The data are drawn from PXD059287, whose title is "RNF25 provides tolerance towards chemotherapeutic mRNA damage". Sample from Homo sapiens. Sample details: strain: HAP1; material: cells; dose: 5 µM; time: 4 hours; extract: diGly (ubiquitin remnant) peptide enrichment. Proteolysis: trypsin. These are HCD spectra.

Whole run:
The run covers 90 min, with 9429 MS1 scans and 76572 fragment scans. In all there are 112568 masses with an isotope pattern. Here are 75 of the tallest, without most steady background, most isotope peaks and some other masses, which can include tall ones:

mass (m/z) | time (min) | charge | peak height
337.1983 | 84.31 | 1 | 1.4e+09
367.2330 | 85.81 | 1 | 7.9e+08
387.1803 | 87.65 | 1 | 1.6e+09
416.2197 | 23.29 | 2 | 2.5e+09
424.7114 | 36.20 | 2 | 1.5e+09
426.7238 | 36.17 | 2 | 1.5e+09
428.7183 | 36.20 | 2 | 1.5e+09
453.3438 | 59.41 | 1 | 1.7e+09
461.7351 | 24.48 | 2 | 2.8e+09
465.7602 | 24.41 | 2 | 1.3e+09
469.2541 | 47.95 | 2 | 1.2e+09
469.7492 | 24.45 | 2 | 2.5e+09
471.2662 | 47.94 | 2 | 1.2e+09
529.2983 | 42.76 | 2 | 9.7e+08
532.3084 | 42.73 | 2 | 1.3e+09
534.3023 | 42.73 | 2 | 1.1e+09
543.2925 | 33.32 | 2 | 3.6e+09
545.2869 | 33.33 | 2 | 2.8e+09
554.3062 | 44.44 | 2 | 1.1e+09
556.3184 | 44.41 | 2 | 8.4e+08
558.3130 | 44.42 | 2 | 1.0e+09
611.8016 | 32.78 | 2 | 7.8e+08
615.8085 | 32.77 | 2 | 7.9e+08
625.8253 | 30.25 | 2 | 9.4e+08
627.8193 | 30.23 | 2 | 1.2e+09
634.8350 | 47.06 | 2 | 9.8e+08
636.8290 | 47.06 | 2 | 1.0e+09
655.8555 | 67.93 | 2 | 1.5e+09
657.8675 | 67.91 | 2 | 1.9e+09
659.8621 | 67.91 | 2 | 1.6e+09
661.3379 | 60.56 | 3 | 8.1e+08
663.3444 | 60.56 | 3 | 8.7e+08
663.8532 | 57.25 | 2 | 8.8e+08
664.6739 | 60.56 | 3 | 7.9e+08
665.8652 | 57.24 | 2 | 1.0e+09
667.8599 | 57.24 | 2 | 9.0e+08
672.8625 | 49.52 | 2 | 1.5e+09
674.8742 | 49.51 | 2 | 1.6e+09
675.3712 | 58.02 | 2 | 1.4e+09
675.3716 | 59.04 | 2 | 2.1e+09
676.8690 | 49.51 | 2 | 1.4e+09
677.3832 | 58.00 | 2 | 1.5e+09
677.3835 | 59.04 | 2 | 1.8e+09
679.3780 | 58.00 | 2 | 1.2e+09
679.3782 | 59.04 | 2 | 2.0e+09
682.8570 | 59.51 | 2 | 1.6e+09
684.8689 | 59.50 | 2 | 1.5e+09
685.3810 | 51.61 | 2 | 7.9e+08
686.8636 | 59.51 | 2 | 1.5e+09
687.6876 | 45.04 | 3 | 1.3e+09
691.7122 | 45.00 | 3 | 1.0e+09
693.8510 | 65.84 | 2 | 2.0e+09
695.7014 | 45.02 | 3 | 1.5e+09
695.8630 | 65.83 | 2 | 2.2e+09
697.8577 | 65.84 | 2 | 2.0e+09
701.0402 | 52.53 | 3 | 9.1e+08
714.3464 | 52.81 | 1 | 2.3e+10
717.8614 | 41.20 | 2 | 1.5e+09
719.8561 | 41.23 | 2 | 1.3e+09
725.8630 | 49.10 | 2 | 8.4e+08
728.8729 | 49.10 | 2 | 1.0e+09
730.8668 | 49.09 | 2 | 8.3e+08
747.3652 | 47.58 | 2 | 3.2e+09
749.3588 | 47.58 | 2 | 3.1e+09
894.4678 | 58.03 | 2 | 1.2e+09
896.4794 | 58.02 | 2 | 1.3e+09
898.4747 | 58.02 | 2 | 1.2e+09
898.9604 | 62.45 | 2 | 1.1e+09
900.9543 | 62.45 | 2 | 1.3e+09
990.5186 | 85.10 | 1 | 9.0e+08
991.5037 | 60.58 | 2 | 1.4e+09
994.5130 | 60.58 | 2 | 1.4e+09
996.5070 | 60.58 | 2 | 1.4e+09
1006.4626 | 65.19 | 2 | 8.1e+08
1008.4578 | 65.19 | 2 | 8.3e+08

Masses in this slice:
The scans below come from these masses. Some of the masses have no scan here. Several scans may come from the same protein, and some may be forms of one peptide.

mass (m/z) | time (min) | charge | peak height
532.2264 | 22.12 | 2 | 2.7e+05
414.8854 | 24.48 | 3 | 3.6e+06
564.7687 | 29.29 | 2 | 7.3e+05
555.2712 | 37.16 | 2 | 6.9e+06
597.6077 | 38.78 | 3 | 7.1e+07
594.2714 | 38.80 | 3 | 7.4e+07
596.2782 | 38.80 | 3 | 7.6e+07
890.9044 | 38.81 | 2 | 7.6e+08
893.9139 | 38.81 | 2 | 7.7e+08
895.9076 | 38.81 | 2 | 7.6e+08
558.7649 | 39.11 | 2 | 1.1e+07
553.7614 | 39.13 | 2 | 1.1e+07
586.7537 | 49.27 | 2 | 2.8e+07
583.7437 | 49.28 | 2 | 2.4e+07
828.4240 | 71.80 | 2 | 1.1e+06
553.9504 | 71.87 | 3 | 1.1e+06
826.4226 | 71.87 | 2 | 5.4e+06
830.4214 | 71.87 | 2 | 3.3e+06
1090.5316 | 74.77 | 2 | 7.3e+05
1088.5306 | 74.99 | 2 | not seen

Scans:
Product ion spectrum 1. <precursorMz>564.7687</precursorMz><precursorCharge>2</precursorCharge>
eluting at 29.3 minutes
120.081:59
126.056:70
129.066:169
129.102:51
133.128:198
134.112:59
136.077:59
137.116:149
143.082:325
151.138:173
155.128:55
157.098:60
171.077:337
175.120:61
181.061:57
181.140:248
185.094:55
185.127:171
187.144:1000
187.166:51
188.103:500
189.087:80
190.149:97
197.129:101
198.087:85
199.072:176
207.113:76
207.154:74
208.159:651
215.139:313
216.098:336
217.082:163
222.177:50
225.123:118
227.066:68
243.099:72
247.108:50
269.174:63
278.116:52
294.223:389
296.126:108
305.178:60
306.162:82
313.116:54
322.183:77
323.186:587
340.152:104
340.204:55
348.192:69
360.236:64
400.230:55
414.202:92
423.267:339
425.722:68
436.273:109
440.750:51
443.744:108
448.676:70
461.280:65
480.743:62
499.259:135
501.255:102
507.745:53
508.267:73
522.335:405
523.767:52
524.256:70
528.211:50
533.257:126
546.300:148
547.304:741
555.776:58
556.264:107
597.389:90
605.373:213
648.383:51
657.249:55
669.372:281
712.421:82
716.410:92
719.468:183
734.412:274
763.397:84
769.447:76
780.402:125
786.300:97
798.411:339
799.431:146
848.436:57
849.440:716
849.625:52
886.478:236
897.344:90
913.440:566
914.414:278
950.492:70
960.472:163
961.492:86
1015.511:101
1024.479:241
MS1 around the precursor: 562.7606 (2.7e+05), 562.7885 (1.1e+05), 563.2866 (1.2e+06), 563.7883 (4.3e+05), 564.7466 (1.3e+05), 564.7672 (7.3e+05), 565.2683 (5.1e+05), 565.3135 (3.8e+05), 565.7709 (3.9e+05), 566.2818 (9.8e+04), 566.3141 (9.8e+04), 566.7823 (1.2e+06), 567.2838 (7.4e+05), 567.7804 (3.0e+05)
Rank 1: NTDEM[Oxidation]VELR[Label:13C(6)]
Estimated confidence: 0.99
Source protein: Heterogeneous nuclear ribonucleoprotein K (HNRNPK, P61978)
Peak assignments:
* 849.440 = y7-CH4SO
* 913.440 = y7
* 188.103 = a2
* 522.335 = y4
* 294.223 = y2
* 423.267 = y3
* 798.411 = y6
* 216.098 = b2
* 669.372 = y5
* 734.412 = y6-CH4SO
* 181.140 = y1
* 605.373 = y5-CH4SO
* 199.072 = b2-NH3
* 780.402 = y6-H2O
* 198.087 = b2-H2O
* 950.492 = y8-CH4SO
* 313.116 = b3-H2O
* 507.745 = y8 2+

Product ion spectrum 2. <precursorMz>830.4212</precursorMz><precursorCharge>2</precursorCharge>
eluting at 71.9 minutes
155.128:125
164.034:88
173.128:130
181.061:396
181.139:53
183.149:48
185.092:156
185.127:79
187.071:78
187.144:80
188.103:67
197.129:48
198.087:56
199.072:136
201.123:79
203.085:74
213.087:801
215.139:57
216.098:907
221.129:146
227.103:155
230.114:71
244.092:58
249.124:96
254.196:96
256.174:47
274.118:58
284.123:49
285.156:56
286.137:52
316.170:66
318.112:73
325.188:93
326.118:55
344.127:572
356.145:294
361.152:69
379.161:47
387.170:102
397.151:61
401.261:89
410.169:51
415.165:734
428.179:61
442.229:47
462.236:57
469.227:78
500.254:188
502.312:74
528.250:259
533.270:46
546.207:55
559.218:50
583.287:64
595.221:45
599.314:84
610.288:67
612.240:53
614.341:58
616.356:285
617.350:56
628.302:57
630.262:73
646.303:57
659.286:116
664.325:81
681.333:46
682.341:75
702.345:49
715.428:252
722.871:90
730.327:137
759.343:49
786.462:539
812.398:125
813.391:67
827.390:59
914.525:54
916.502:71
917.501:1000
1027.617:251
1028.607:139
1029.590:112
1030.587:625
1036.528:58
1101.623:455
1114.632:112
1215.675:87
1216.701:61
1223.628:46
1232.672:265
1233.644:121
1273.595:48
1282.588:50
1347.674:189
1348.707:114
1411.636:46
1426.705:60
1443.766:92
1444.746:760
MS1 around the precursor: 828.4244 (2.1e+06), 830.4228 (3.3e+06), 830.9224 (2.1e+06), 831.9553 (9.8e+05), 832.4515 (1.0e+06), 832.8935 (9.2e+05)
Rank 1: SQPDMAIMAVNTFVK[Label:13C(6)15N(2)]
Estimated confidence: 0.99
Source protein: AP-1 complex subunit beta-1 (AP1B1, Q10567)
Peak assignments:
* 917.501 = y8
* 216.098 = b2
* 213.087 = int PD
* 1444.746 = y13
* 415.165 = int PDMA
* 1030.587 = y9
* 344.127 = int PDM
* 786.462 = y7
* 1101.623 = y10
* 616.356 = y5
* 1232.672 = y11
* 528.250 = int PDMAI
* 715.428 = y6
* 185.092 = int PD-CO
* 221.129 = int TF-CO
* 199.072 = b2-NH3
* 155.128 = y1
* 659.286 = int PDMAIM
* 254.196 = y2
* 249.124 = int TF
* 722.871 = y13 2+
* 401.261 = y3
* 185.127 = int AI
* 502.312 = y4
* 203.085 = int MA
* 630.262 = b6
* 318.112 = int DMA
* 188.103 = a2
* 316.170 = int MAI
* 428.179 = b4
* 462.236 = int VNTF
* 285.156 = a3
* 198.087 = b2-H2O
* 612.240 = b6-H2O
* 410.169 = b4-H2O
* 559.218 = b5

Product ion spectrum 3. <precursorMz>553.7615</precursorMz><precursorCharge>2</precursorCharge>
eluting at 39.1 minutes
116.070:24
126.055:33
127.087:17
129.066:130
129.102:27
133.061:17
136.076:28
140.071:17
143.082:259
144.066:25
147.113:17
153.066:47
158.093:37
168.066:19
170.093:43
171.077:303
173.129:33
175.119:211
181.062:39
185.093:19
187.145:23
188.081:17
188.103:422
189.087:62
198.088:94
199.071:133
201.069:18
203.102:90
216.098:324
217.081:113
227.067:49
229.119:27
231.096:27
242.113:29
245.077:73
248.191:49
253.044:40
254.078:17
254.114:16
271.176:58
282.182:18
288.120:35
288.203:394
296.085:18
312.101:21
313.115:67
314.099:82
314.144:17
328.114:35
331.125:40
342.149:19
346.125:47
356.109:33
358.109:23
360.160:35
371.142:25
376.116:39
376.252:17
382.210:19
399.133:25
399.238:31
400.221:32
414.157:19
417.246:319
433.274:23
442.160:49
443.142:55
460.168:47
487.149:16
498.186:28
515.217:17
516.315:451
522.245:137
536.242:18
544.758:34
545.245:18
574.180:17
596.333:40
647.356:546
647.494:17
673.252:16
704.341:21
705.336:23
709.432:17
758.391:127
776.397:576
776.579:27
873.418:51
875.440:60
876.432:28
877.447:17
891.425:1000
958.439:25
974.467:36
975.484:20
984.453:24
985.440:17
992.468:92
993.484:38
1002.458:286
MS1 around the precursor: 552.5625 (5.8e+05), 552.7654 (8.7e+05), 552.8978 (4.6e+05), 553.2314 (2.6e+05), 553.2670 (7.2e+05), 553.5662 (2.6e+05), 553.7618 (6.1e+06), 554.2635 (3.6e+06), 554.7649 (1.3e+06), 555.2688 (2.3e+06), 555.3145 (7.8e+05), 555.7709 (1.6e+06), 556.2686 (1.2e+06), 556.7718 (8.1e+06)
Relative to scan 1, the neutral mass is about 22.01 Da lighter. The peaks in common include that scan's b2. Moved by the same mass: that scan's y5 to 647.356, y6 to 776.397, y7 to 891.425.
Rank 1: NTDEMVELR
Estimated confidence: 0.99
Source protein: Heterogeneous nuclear ribonucleoprotein K (HNRNPK, P61978)
Peak assignments:
* 891.425 = y7
* 776.397 = y6
* 647.356 = y5
* 516.315 = y4
* 188.103 = a2
* 288.203 = y2
* 216.098 = b2
* 417.246 = y3
* 175.119 = y1
* 199.071 = b2-NH3
* 758.391 = y6-H2O
* 217.081 = int TD
* 198.088 = b2-H2O
* 992.468 = y8
* 314.099 = b3-NH3
* 245.077 = int DE
* 313.115 = b3-H2O
* 189.087 = int TD-CO
* 271.176 = y2-NH3
* 443.142 = b4-NH3
* 873.418 = y7-H2O
* 442.160 = b4-H2O
* 227.067 = int DE-H2O
* 346.125 = int TDE
* 460.168 = b4
* 331.125 = b3
* 376.116 = int DEM
* 158.093 = y1-NH3
* 974.467 = y8-H2O
* 328.114 = int TDE-H2O
* 360.160 = int EMV
* 544.758 = prec-H2O 2+
* 400.221 = y3-NH3
* 399.238 = y3-H2O
* 229.119 = int VE
* 358.109 = int DEM-H2O
* 342.149 = int EMV-H2O
* 545.245 = prec-NH3 2+
* 574.180 = b5-NH3
* 673.252 = b6-NH3

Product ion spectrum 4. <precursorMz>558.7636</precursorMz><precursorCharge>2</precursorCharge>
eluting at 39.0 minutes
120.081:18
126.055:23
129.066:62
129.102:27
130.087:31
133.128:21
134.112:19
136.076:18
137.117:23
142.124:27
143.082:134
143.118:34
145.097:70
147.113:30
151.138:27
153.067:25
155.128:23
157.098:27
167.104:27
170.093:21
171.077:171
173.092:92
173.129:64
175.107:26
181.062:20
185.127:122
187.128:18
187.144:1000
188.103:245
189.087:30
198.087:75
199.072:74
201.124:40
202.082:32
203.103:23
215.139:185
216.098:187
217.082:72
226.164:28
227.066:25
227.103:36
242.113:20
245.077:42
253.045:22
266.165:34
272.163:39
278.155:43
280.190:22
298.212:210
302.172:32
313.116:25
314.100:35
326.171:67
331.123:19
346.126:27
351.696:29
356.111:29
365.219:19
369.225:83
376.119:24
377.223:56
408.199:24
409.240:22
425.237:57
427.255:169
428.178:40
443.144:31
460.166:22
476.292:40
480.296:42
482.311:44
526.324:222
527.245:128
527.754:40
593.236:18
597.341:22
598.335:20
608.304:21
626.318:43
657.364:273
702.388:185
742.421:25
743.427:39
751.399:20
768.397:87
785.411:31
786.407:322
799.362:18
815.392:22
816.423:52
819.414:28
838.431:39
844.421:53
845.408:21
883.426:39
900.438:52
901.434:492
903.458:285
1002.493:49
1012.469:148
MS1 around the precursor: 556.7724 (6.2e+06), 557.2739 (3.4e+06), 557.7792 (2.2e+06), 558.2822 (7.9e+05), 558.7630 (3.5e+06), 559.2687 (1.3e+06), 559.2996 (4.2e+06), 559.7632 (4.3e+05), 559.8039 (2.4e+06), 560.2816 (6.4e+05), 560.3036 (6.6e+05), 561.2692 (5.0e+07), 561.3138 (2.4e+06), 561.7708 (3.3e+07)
Compared with scan 3, the neutral mass is about 10.00 Da heavier. The peaks in common include that scan's b2, b3 and b4. Shifted by that mass: that scan's y1 to 185.127, y2 to 298.212, y3 to 427.255, y4 to 526.324, y5 to 657.364.
Rank 1: NTDEMVELR[Label:13C(6)15N(4)]
Estimated confidence: 0.99
Source protein: Heterogeneous nuclear ribonucleoprotein K (HNRNPK, P61978)
Peak assignments:
* 901.434 = y7
* 786.407 = y6
* 657.364 = y5
* 188.103 = a2
* 526.324 = y4
* 298.212 = y2
* 216.098 = b2
* 427.255 = y3
* 185.127 = y1
* 768.397 = y6-H2O
* 198.087 = b2-H2O
* 199.072 = b2-NH3
* 883.426 = y7-H2O
* 314.100 = b3-NH3
* 443.144 = b4-NH3
* 346.126 = int TDE
* 313.116 = b3-H2O
* 376.119 = int DEM
* 460.166 = b4
* 409.240 = y3-H2O
* 331.123 = b3

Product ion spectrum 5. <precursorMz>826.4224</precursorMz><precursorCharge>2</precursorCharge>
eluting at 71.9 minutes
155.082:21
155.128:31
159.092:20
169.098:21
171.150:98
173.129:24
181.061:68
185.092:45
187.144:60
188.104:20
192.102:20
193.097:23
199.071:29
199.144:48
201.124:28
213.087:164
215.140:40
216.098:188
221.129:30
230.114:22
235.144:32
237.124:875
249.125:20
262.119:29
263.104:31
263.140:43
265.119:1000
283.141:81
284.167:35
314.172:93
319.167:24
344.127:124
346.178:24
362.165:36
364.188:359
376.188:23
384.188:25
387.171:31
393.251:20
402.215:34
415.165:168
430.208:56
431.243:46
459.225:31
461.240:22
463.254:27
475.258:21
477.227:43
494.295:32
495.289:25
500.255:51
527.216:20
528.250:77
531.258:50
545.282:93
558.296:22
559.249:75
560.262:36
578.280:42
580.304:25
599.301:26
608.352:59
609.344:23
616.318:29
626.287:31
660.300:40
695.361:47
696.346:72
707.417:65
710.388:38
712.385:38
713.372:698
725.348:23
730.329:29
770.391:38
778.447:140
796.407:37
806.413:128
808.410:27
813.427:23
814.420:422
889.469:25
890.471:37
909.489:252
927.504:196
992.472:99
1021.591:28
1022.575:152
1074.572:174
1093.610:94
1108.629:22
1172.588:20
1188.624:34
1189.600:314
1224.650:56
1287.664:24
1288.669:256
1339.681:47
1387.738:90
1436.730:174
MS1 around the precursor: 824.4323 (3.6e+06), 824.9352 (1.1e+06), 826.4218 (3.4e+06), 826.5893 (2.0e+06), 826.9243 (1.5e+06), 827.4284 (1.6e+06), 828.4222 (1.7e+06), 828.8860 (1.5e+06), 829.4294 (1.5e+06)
Compared with scan 2, the neutral mass is about 8.00 Da lighter. Recurring here: scan 2's b2. Shifted by that mass: that scan's y6 to 707.417, y7 to 778.447, y8 to 909.489, y9 to 1022.575, y10 to 1093.610.
Rank 1: SQPDMAIMAVNTFVK
Estimated confidence: 0.90
Source protein: AP-1 complex subunit beta-1 (AP1B1, Q10567)
Peak assignments:
* 909.489 = y8
* 216.098 = b2
* 1436.730 = y13
* 1022.575 = y9
* 778.447 = y7
* 1093.610 = y10
* 707.417 = y6
* 1224.650 = y11
* 1339.681 = y12
* 494.295 = y4
* 199.071 = b2-NH3
* 393.251 = y3
* 188.104 = a2

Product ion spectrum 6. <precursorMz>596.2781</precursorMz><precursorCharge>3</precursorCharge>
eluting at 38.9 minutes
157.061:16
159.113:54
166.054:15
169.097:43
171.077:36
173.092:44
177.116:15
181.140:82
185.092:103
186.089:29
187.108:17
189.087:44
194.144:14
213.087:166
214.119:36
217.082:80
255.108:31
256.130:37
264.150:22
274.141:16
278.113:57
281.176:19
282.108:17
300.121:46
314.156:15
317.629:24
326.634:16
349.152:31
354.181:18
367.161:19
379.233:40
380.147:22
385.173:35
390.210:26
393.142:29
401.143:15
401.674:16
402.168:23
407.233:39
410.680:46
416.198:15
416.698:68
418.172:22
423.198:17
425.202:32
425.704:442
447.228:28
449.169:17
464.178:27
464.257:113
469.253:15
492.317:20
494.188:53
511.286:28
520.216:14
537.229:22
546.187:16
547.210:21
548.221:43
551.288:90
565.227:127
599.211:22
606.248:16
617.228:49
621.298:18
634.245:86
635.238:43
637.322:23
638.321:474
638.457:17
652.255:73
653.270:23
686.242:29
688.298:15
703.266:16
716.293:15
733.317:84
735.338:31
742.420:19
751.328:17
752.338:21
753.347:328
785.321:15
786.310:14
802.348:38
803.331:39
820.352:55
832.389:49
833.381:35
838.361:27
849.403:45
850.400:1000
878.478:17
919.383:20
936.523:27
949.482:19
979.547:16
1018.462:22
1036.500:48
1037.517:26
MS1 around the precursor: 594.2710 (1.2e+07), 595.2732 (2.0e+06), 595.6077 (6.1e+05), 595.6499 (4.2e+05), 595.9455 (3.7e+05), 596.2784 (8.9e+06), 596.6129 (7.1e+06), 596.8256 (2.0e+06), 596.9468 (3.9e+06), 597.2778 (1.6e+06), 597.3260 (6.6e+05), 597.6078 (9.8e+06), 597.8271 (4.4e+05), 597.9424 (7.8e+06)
Rank 1: TDYNASVSVPDSSGPER[Label:13C(6)]
Estimated confidence: 0.99
Source protein: Heterogeneous nuclear ribonucleoprotein K (HNRNPK, P61978)
Peak assignments:
* 850.400 = y8
* 638.321 = y6
* 425.704 = y8 2+
* 753.347 = y7
* 213.087 = int PD
* 565.227 = b5
* 464.257 = y4
* 185.092 = int PD-CO
* 551.288 = y5
* 634.245 = b6-H2O
* 733.317 = b7-H2O
* 181.140 = y1
* 217.082 = b2
* 652.255 = b6
* 416.698 = y8-H2O 2+
* 278.113 = int YN
* 820.352 = b8-H2O
* 159.113 = int SV-CO
* 494.188 = b4
* 832.389 = y8-H2O
* 1036.500 = y10
* 300.121 = int PDS
* 189.087 = a2
* 635.238 = b6-NH3
* 169.097 = int SV-H2O
* 407.233 = y3
* 256.130 = int SVS-H2O
* 833.381 = y8-NH3
* 349.152 = int YNA
* 735.338 = y7-H2O
* 393.142 = int DYN
* 186.089 = int NA
* 447.228 = y4-NH3
* 464.178 = int DYNA
* 838.361 = b8
* 390.210 = y3-NH3
* 380.147 = b3
* 537.229 = a5
* 547.210 = b5-H2O
* 949.482 = y9
* 621.298 = y6-NH3
* 751.328 = b7
* 187.108 = int SV
* 282.108 = int PDS-H2O
* 274.141 = int SVS

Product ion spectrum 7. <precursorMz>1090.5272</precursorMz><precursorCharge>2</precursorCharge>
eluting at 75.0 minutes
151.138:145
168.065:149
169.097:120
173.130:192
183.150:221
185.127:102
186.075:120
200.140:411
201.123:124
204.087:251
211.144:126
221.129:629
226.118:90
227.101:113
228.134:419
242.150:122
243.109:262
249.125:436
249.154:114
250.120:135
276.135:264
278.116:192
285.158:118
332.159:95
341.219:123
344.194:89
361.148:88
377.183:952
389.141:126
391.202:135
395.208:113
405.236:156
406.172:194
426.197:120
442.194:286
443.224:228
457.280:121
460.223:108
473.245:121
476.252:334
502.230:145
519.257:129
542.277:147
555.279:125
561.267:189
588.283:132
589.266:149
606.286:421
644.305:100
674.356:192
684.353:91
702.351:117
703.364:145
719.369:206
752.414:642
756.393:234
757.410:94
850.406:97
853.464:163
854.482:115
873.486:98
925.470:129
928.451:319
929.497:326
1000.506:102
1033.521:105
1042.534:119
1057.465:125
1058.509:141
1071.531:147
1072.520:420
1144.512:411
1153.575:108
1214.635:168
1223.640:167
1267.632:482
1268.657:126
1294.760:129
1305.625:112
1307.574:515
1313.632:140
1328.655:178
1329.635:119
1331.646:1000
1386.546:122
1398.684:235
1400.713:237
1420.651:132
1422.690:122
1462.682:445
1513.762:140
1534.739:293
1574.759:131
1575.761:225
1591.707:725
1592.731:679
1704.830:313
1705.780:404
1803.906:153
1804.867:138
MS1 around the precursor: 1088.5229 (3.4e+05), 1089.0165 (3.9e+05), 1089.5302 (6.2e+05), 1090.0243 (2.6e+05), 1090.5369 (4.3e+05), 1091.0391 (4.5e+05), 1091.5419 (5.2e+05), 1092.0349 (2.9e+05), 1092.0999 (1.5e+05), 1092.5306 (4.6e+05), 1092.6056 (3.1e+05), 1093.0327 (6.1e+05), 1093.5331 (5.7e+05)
Rank 1: TFQVLGNLYSEGDC[+125.0477]TYLK[+4.0251]
Estimated confidence: 0.90
Source protein: Methylcrotonoyl-CoA carboxylase subunit alpha, mitochondrial (MCCC1, Q96RQ3)
Peak assignments:
* 377.183 = b3
* 1591.707 = y13
* 221.129 = a2
* 1307.574 = y10
* 249.125 = b2
* 1144.512 = y9
* 476.252 = b4
* 928.451 = y7
* 1704.830 = y14
* 756.393 = y5
* 1803.906 = y15
* 151.138 = y1
* 391.202 = int NLY
* 1420.651 = y11
* 1057.465 = y8
* 341.219 = int QVL
* 285.158 = int LGN
* 873.486 = b8

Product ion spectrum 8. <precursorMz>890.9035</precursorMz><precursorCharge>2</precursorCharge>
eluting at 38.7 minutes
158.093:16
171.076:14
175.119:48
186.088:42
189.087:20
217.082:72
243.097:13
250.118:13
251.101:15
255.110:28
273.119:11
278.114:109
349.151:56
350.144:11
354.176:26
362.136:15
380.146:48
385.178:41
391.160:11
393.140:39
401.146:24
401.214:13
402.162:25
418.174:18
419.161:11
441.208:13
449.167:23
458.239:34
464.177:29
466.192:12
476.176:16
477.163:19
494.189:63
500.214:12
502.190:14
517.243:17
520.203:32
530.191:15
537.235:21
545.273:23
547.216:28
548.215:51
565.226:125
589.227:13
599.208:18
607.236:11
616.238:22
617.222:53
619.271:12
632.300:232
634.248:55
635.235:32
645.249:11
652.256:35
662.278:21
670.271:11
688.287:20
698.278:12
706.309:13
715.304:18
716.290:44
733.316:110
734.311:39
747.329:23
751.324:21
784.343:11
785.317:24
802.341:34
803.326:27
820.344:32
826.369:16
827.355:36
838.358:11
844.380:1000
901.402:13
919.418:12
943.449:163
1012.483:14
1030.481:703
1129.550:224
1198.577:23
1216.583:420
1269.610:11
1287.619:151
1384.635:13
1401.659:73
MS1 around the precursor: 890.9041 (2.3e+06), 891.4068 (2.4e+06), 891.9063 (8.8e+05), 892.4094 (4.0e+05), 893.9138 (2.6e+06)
Against scan 6, the neutral mass is about 6.02 Da lighter. The peaks in common include that scan's b2, b3, b4, b5, b6, b7 and b8. Shifted by that mass: that scan's y1 to 175.119, y3 to 401.214, y4 to 458.239, y5 to 545.273, y6 to 632.300.
Rank 1: TDYNASVSVPDSSGPER
Estimated confidence: 0.99
Source protein: Heterogeneous nuclear ribonucleoprotein K (HNRNPK, P61978)
Peak assignments:
* 844.380 = y8
* 1030.481 = y10
* 1216.583 = y12
* 632.300 = y6
* 1129.550 = y11
* 943.449 = y9
* 1287.619 = y13
* 565.226 = b5
* 733.316 = b7-H2O
* 278.114 = int YN
* 1401.659 = y14
* 217.082 = b2
* 494.189 = b4
* 349.151 = int YNA
* 634.248 = b6-H2O
* 175.119 = y1
* 380.146 = b3
* 186.088 = int NA
* 393.140 = int DYN
* 827.355 = y8-NH3
* 652.256 = b6
* 458.239 = y4
* 635.235 = b6-NH3
* 820.344 = b8-H2O
* 464.177 = int DYNA
* 255.110 = int NAS-H2O
* 547.216 = b5-H2O
* 1198.577 = y12-H2O
* 747.329 = y7
* 545.273 = y5
* 751.324 = b7
* 189.087 = a2
* 477.163 = b4-NH3
* 158.093 = y1-NH3
* 826.369 = y8-H2O
* 476.176 = b4-H2O
* 362.136 = b3-H2O
* 1384.635 = y14-NH3
* 250.118 = int YN-CO
* 401.214 = y3
* 441.208 = y4-NH3
* 466.192 = a4
* 919.418 = b9-H2O
* 838.358 = b8
* 1269.610 = y13-H2O
* 273.119 = int NAS

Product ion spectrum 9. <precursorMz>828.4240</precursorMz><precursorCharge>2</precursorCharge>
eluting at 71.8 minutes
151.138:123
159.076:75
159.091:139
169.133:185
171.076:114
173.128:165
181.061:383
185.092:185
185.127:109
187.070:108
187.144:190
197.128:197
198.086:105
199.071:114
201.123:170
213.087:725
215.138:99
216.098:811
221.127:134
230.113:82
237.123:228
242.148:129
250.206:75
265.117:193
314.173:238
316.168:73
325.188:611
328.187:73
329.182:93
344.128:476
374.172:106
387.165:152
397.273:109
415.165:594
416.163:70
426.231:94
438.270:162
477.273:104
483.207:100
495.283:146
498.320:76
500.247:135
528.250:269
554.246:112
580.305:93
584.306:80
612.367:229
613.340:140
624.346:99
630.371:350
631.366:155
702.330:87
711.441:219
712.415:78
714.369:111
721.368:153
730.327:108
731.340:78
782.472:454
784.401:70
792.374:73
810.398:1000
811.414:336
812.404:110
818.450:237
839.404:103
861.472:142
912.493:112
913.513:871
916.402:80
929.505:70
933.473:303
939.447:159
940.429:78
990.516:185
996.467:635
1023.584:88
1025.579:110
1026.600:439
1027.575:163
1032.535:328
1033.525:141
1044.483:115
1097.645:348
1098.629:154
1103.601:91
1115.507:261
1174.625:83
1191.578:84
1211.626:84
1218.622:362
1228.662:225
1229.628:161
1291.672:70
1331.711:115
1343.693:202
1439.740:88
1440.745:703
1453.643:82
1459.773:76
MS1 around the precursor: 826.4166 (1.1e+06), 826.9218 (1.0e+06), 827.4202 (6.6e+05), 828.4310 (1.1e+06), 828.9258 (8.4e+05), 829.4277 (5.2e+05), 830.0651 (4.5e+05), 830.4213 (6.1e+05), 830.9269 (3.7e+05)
Against scan 5, this peptide measures about 4.00 Da heavier. Shared peaks include that scan's b2. Moved by the same mass: that scan's y8 to 913.513, y9 to 1026.600, y11 to 1228.662, y12 to 1343.693, y13 to 1440.745.
Rank 1: SQPDMAIMAVNTFVK[Label:2H(4)]
Estimated confidence: 0.99
Source protein: AP-1 complex subunit beta-1 (AP1B1, Q10567)
Peak assignments:
* 913.513 = y8
* 216.098 = b2
* 1440.745 = y13
* 415.165 = int PDMA
* 344.128 = int PDM
* 782.472 = y7
* 1026.600 = y9
* 1097.645 = y10
* 528.250 = int PDMAI
* 612.367 = y5
* 1228.662 = y11
* 711.441 = y6
* 1343.693 = y12
* 151.138 = y1
* 1044.483 = b10
* 199.071 = b2-NH3
* 397.273 = y3
* 198.086 = b2-H2O
* 1211.626 = y11-NH3
* 498.320 = y4
* 250.206 = y2
* 316.168 = int MAI

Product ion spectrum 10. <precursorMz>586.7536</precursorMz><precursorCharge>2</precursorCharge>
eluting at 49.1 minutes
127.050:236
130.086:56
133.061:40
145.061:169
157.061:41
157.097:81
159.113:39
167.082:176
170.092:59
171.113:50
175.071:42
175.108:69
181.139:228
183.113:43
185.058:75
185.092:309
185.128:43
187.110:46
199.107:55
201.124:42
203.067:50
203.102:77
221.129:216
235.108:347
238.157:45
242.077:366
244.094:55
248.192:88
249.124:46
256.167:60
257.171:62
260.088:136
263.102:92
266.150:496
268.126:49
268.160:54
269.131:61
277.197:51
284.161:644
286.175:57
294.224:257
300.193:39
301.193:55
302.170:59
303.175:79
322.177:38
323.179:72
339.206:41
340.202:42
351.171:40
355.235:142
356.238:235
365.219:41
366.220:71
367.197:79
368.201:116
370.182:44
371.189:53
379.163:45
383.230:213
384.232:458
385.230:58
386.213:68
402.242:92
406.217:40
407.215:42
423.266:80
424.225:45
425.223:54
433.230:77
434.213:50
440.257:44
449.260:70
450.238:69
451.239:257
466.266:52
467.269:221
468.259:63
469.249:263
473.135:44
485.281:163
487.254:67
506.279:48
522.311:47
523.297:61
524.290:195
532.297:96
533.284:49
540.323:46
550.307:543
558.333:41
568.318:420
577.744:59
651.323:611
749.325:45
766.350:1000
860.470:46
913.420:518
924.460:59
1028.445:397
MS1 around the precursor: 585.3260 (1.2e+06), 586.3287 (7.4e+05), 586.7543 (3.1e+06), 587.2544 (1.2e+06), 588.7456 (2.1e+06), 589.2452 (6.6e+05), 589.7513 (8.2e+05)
Rank 1: GSDFDC[+125.0477]ELR[+6.0201]
Estimated confidence: 0.90
Source protein: Heterogeneous nuclear ribonucleoprotein K (HNRNPK, P61978)
Peak assignments:
* 766.350 = y5
* 651.323 = y4
* 913.420 = y6
* 1028.445 = y7
* 242.077 = b3-H2O
* 294.224 = y2
* 127.050 = b2-H2O
* 181.139 = y1
* 145.061 = b2
* 260.088 = b3
* 423.266 = y3
* 577.744 = prec-H2O 2+
* 277.197 = y2-NH3
* 749.325 = y5-NH3
* 473.135 = int DC[+125.0477]E

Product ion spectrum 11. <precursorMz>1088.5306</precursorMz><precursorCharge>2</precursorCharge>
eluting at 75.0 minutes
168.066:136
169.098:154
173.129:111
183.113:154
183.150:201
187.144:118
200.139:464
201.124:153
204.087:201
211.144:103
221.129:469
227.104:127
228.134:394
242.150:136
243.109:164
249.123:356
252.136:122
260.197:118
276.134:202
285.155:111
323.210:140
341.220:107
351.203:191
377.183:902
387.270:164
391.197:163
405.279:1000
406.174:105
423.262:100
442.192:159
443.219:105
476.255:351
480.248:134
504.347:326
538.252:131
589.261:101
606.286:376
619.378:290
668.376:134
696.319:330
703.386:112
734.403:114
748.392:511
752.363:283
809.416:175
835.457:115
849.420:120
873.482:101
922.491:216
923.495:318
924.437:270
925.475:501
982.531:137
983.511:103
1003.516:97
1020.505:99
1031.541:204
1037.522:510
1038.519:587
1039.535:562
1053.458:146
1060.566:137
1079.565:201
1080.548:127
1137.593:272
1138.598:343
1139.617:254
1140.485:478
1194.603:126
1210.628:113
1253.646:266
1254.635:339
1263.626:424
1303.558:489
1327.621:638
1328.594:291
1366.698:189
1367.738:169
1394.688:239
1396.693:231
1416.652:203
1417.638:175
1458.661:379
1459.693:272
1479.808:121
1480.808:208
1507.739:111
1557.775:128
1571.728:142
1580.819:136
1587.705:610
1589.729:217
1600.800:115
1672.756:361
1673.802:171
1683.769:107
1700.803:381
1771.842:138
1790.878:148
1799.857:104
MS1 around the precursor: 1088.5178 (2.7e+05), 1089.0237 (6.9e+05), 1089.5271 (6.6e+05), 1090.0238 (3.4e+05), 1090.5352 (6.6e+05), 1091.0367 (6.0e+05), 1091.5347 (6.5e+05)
Compared with scan 7, the neutral mass is about 3.99 Da lighter. Recurring here: that scan's b2, b3, b4 and b8. Moved by the same mass: scan 7's y8 to 1053.458, y10 to 1303.558, y11 to 1416.652, y13 to 1587.705, y14 to 1700.803.
Rank 1: TFQVLGNLYSEGDC[+125.0477]TYLK
Estimated confidence: 0.90
Source protein: Methylcrotonoyl-CoA carboxylase subunit alpha, mitochondrial (MCCC1, Q96RQ3)
Peak assignments:
* 377.183 = b3
* 1587.705 = y13
* 1303.558 = y10
* 1140.485 = y9
* 221.129 = a2
* 1700.803 = y14
* 249.123 = b2
* 476.255 = b4
* 752.363 = y5
* 1416.652 = y11
* 391.197 = int NLY
* 1053.458 = y8
* 260.197 = y2
* 285.155 = int LGN
* 341.220 = int QVL
* 1683.769 = y14-NH3
* 1799.857 = y15
* 873.482 = b8
* 423.262 = y3

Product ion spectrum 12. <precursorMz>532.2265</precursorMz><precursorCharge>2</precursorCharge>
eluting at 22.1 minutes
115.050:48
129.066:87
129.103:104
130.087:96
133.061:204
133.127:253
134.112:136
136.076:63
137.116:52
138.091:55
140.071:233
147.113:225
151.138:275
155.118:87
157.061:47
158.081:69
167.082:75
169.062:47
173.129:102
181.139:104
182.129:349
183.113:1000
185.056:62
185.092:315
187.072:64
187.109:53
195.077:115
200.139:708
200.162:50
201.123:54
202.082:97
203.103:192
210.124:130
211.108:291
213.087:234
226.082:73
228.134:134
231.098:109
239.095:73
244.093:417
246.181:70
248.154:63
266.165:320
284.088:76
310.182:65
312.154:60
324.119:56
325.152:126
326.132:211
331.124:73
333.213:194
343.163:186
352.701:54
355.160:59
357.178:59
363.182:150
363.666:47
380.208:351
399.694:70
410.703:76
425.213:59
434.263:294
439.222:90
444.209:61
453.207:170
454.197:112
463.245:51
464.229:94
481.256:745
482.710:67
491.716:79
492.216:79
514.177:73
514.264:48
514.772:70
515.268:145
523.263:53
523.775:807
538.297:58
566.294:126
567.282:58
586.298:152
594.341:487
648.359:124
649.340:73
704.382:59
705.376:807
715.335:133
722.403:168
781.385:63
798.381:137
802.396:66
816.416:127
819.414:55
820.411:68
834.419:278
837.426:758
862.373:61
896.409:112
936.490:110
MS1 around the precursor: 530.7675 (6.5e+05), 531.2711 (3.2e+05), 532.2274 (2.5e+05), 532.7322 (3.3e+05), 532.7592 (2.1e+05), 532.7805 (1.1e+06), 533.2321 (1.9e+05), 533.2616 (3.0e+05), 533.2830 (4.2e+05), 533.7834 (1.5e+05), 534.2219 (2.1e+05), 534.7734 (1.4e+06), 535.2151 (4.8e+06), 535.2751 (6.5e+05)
Rank 1: SNM[Oxidation]EFEER[Label:13C(6)]
Estimated confidence: 0.85
Source protein: High mobility group protein 20A (HMG20A, Q9NP66)
Peak assignments:
* 586.298 = y4
* 715.335 = y5
* 181.139 = y1
* 202.082 = b2
* 439.222 = y3
* 310.182 = y2
* 185.056 = b2-NH3
* 862.373 = y6

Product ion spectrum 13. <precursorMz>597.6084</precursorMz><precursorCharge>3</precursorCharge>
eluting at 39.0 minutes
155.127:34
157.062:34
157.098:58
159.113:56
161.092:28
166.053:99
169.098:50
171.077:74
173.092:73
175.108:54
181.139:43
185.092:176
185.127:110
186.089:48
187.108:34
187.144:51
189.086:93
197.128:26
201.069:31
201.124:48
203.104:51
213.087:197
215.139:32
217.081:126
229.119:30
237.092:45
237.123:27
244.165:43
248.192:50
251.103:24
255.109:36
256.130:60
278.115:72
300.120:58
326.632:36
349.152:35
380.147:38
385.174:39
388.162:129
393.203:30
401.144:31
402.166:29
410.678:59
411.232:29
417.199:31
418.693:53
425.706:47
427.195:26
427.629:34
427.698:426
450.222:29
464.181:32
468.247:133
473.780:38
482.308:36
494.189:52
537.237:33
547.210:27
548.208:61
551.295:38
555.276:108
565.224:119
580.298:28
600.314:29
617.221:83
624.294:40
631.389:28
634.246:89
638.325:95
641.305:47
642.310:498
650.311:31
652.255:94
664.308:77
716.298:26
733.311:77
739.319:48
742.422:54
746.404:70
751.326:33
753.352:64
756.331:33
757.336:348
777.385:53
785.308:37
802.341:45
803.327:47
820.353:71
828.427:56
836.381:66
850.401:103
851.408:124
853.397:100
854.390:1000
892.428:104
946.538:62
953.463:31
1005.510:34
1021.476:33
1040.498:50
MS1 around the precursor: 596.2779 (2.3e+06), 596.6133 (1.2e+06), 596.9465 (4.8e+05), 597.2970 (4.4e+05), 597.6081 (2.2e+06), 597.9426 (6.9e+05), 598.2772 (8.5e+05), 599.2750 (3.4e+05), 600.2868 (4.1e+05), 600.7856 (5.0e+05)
Compared with scan 8, the neutral mass is about 10.01 Da heavier. Recurring here: that scan's b2, b3, b4, b5, b6 and b7. Shifted by that mass: scan 8's y1 to 185.127, y4 to 468.247, y5 to 555.276, y6 to 642.310, y7 to 757.336.
Rank 1: TDYNASVSVPDSSGPER[Label:13C(6)15N(4)]
Estimated confidence: 0.99
Source protein: Heterogeneous nuclear ribonucleoprotein K (HNRNPK, P61978)
Peak assignments:
* 854.390 = y8
* 642.310 = y6
* 427.698 = y8 2+
* 757.336 = y7
* 213.087 = int PD
* 185.092 = int PD-CO
* 468.247 = y4
* 217.081 = b2
* 565.224 = b5
* 185.127 = y1
* 555.276 = y5
* 652.255 = b6
* 189.086 = a2
* 634.246 = b6-H2O
* 733.311 = b7-H2O
* 278.115 = int YN
* 820.353 = b8-H2O
* 836.381 = y8-H2O
* 300.120 = int PDS
* 159.113 = int SV-CO
* 418.693 = y8-H2O 2+
* 494.189 = b4
* 169.098 = int SV-H2O
* 1040.498 = y10
* 739.319 = y7-H2O
* 186.089 = int NA
* 624.294 = y6-H2O
* 380.147 = b3
* 349.152 = int YNA
* 187.108 = int SV
* 751.326 = b7
* 464.181 = int DYNA
* 953.463 = y9
* 547.210 = b5-H2O
* 197.128 = int VP

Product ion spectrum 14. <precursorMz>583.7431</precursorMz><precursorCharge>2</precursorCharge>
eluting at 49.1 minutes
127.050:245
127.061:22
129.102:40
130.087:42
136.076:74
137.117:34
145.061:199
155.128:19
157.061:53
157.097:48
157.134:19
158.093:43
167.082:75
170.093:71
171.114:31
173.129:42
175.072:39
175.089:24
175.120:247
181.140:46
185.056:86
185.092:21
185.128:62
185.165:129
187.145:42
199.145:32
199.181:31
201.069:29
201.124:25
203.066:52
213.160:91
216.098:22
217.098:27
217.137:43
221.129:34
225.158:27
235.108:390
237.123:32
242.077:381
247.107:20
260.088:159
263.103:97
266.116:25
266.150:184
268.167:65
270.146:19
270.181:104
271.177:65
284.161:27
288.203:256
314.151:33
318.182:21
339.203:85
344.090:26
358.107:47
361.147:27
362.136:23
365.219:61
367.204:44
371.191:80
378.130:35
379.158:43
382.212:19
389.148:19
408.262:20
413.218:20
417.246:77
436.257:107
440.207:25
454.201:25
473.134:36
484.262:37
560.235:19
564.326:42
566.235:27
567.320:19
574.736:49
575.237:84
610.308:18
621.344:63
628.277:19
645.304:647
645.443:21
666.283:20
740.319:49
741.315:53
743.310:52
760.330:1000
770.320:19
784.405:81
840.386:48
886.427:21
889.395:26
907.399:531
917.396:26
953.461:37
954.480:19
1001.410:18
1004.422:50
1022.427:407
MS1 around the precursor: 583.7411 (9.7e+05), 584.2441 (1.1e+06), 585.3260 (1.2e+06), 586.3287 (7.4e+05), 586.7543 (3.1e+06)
Against scan 10, the neutral mass is about 6.02 Da lighter. Recurring here: scan 10's b2 and b3. Shifted by that mass: that scan's y1 to 175.120, y2 to 288.203, y3 to 417.246, y4 to 645.304, y5 to 760.330.
Rank 1: GSDFDC[+125.0477]ELR
Estimated confidence: 0.90
Source protein: Heterogeneous nuclear ribonucleoprotein K (HNRNPK, P61978)
Peak assignments:
* 760.330 = y5
* 645.304 = y4
* 907.399 = y6
* 1022.427 = y7
* 235.108 = int DF-CO
* 242.077 = b3-H2O
* 288.203 = y2
* 175.120 = y1
* 127.050 = b2-H2O
* 145.061 = b2
* 260.088 = b3
* 263.103 = int DF
* 185.056 = int SD-H2O
* 417.246 = y3
* 271.177 = y2-NH3
* 203.066 = int SD
* 743.310 = y5-NH3
* 1004.422 = y7-H2O
* 574.736 = prec-H2O 2+
* 358.107 = int C[+125.0477]E
* 158.093 = y1-NH3
* 175.072 = int SD-CO
* 473.134 = int DC[+125.0477]E
* 378.130 = int DFD
* 314.151 = y4-H2O 2+
* 344.090 = int DC[+125.0477]
* 889.395 = y6-H2O
* 454.201 = y6 2+
* 389.148 = b4-H2O
* 628.277 = y4-NH3

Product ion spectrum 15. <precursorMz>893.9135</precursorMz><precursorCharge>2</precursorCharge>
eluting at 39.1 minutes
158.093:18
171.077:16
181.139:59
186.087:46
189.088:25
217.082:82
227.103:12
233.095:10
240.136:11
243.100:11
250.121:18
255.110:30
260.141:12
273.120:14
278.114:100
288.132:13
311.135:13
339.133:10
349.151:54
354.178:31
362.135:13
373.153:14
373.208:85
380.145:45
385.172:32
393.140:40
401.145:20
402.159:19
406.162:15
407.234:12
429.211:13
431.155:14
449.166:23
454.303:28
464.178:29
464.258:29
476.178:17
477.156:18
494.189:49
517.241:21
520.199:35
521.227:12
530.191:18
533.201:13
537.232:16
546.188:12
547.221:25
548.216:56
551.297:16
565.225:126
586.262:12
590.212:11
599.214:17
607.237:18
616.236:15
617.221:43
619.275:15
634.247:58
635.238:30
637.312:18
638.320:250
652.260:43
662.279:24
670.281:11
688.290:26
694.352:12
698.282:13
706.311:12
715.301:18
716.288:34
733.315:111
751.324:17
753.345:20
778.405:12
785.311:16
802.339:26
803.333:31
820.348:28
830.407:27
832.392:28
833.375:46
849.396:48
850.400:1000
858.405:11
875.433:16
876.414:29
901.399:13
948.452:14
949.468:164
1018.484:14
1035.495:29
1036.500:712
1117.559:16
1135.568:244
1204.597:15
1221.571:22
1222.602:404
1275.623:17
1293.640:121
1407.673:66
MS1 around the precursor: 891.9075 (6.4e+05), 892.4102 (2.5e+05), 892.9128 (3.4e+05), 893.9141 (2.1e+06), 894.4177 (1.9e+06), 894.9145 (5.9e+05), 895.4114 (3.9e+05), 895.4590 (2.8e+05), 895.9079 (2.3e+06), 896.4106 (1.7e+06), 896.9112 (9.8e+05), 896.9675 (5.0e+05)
The same neutral mass as scan 6, in a different charge state and at about the same time. The peaks in common include that scan's y1, y3, y4, y6, y7, y8, y9 and y10.
Rank 1: TDYNASVSVPDSSGPER[Label:13C(6)]
Estimated confidence: 0.99
Source protein: Heterogeneous nuclear ribonucleoprotein K (HNRNPK, P61978)
Peak assignments:
* 850.400 = y8
* 1036.500 = y10
* 1222.602 = y12
* 638.320 = y6
* 1135.568 = y11
* 949.468 = y9
* 565.225 = b5
* 1293.640 = y13
* 733.315 = b7-H2O
* 278.114 = int YN
* 373.208 = int SVSV
* 217.082 = b2
* 1407.673 = y14
* 181.139 = y1
* 634.247 = b6-H2O
* 349.151 = int YNA
* 494.189 = b4
* 186.087 = int NA
* 833.375 = y8-NH3
* 380.145 = b3
* 652.260 = b6
* 393.140 = int DYN
* 255.110 = int NAS-H2O
* 464.258 = y4
* 464.178 = int DYNA
* 820.348 = b8-H2O
* 832.392 = y8-H2O
* 189.088 = a2
* 753.345 = y7
* 250.121 = int YN-CO
* 158.093 = int NA-CO
* 476.178 = b4-H2O
* 1275.623 = y13-H2O
* 751.324 = b7
* 1117.559 = y11-H2O
* 537.232 = a5
* 1204.597 = y12-H2O
* 1018.484 = y10-H2O
* 273.120 = int NAS
* 362.135 = b3-H2O
* 227.103 = int PE
* 407.234 = y3

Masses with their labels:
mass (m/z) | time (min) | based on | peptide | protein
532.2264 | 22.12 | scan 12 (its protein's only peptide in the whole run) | SNM[Oxidation]EFEER[Label:13C(6)] | HMG20A (rests on one peptide)
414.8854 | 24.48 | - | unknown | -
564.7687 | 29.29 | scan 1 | NTDEM[Oxidation]VELR[Label:13C(6)] | HNRNPK
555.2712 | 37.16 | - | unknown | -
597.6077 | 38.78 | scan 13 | TDYNASVSVPDSSGPER[Label:13C(6)15N(4)] | HNRNPK
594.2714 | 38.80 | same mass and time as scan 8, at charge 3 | TDYNASVSVPDSSGPER | HNRNPK
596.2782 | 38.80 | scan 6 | TDYNASVSVPDSSGPER[Label:13C(6)] | HNRNPK
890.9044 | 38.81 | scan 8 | TDYNASVSVPDSSGPER | HNRNPK
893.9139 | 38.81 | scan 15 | TDYNASVSVPDSSGPER[Label:13C(6)] | HNRNPK
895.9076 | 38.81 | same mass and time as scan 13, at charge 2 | TDYNASVSVPDSSGPER[Label:13C(6)15N(4)] | HNRNPK
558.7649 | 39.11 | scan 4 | NTDEMVELR[Label:13C(6)15N(4)] | HNRNPK
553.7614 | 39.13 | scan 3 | NTDEMVELR | HNRNPK
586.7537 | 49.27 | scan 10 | GSDFDC[+125.0477]ELR[+6.0201] | HNRNPK
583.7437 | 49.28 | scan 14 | GSDFDC[+125.0477]ELR | HNRNPK
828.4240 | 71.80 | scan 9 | SQPDMAIMAVNTFVK[Label:2H(4)] | AP1B1
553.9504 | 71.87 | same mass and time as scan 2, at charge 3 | SQPDMAIMAVNTFVK[Label:13C(6)15N(2)] | AP1B1
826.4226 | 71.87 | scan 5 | SQPDMAIMAVNTFVK | AP1B1
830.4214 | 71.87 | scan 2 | SQPDMAIMAVNTFVK[Label:13C(6)15N(2)] | AP1B1
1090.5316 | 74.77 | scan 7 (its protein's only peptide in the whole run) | TFQVLGNLYSEGDC[+125.0477]TYLK[+4.0251] | MCCC1 (rests on one peptide)
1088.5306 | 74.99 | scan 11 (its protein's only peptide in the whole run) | TFQVLGNLYSEGDC[+125.0477]TYLK | MCCC1 (rests on one peptide)

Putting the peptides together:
- Scans 1, 3, 4, 6, 8, 10, 13, 14 and 15: 3 peptides of Heterogeneous nuclear ribonucleoprotein K (HNRNPK, P61978). These scans cover residues 38-46, 70-86 and 140-148 of its 463 residues.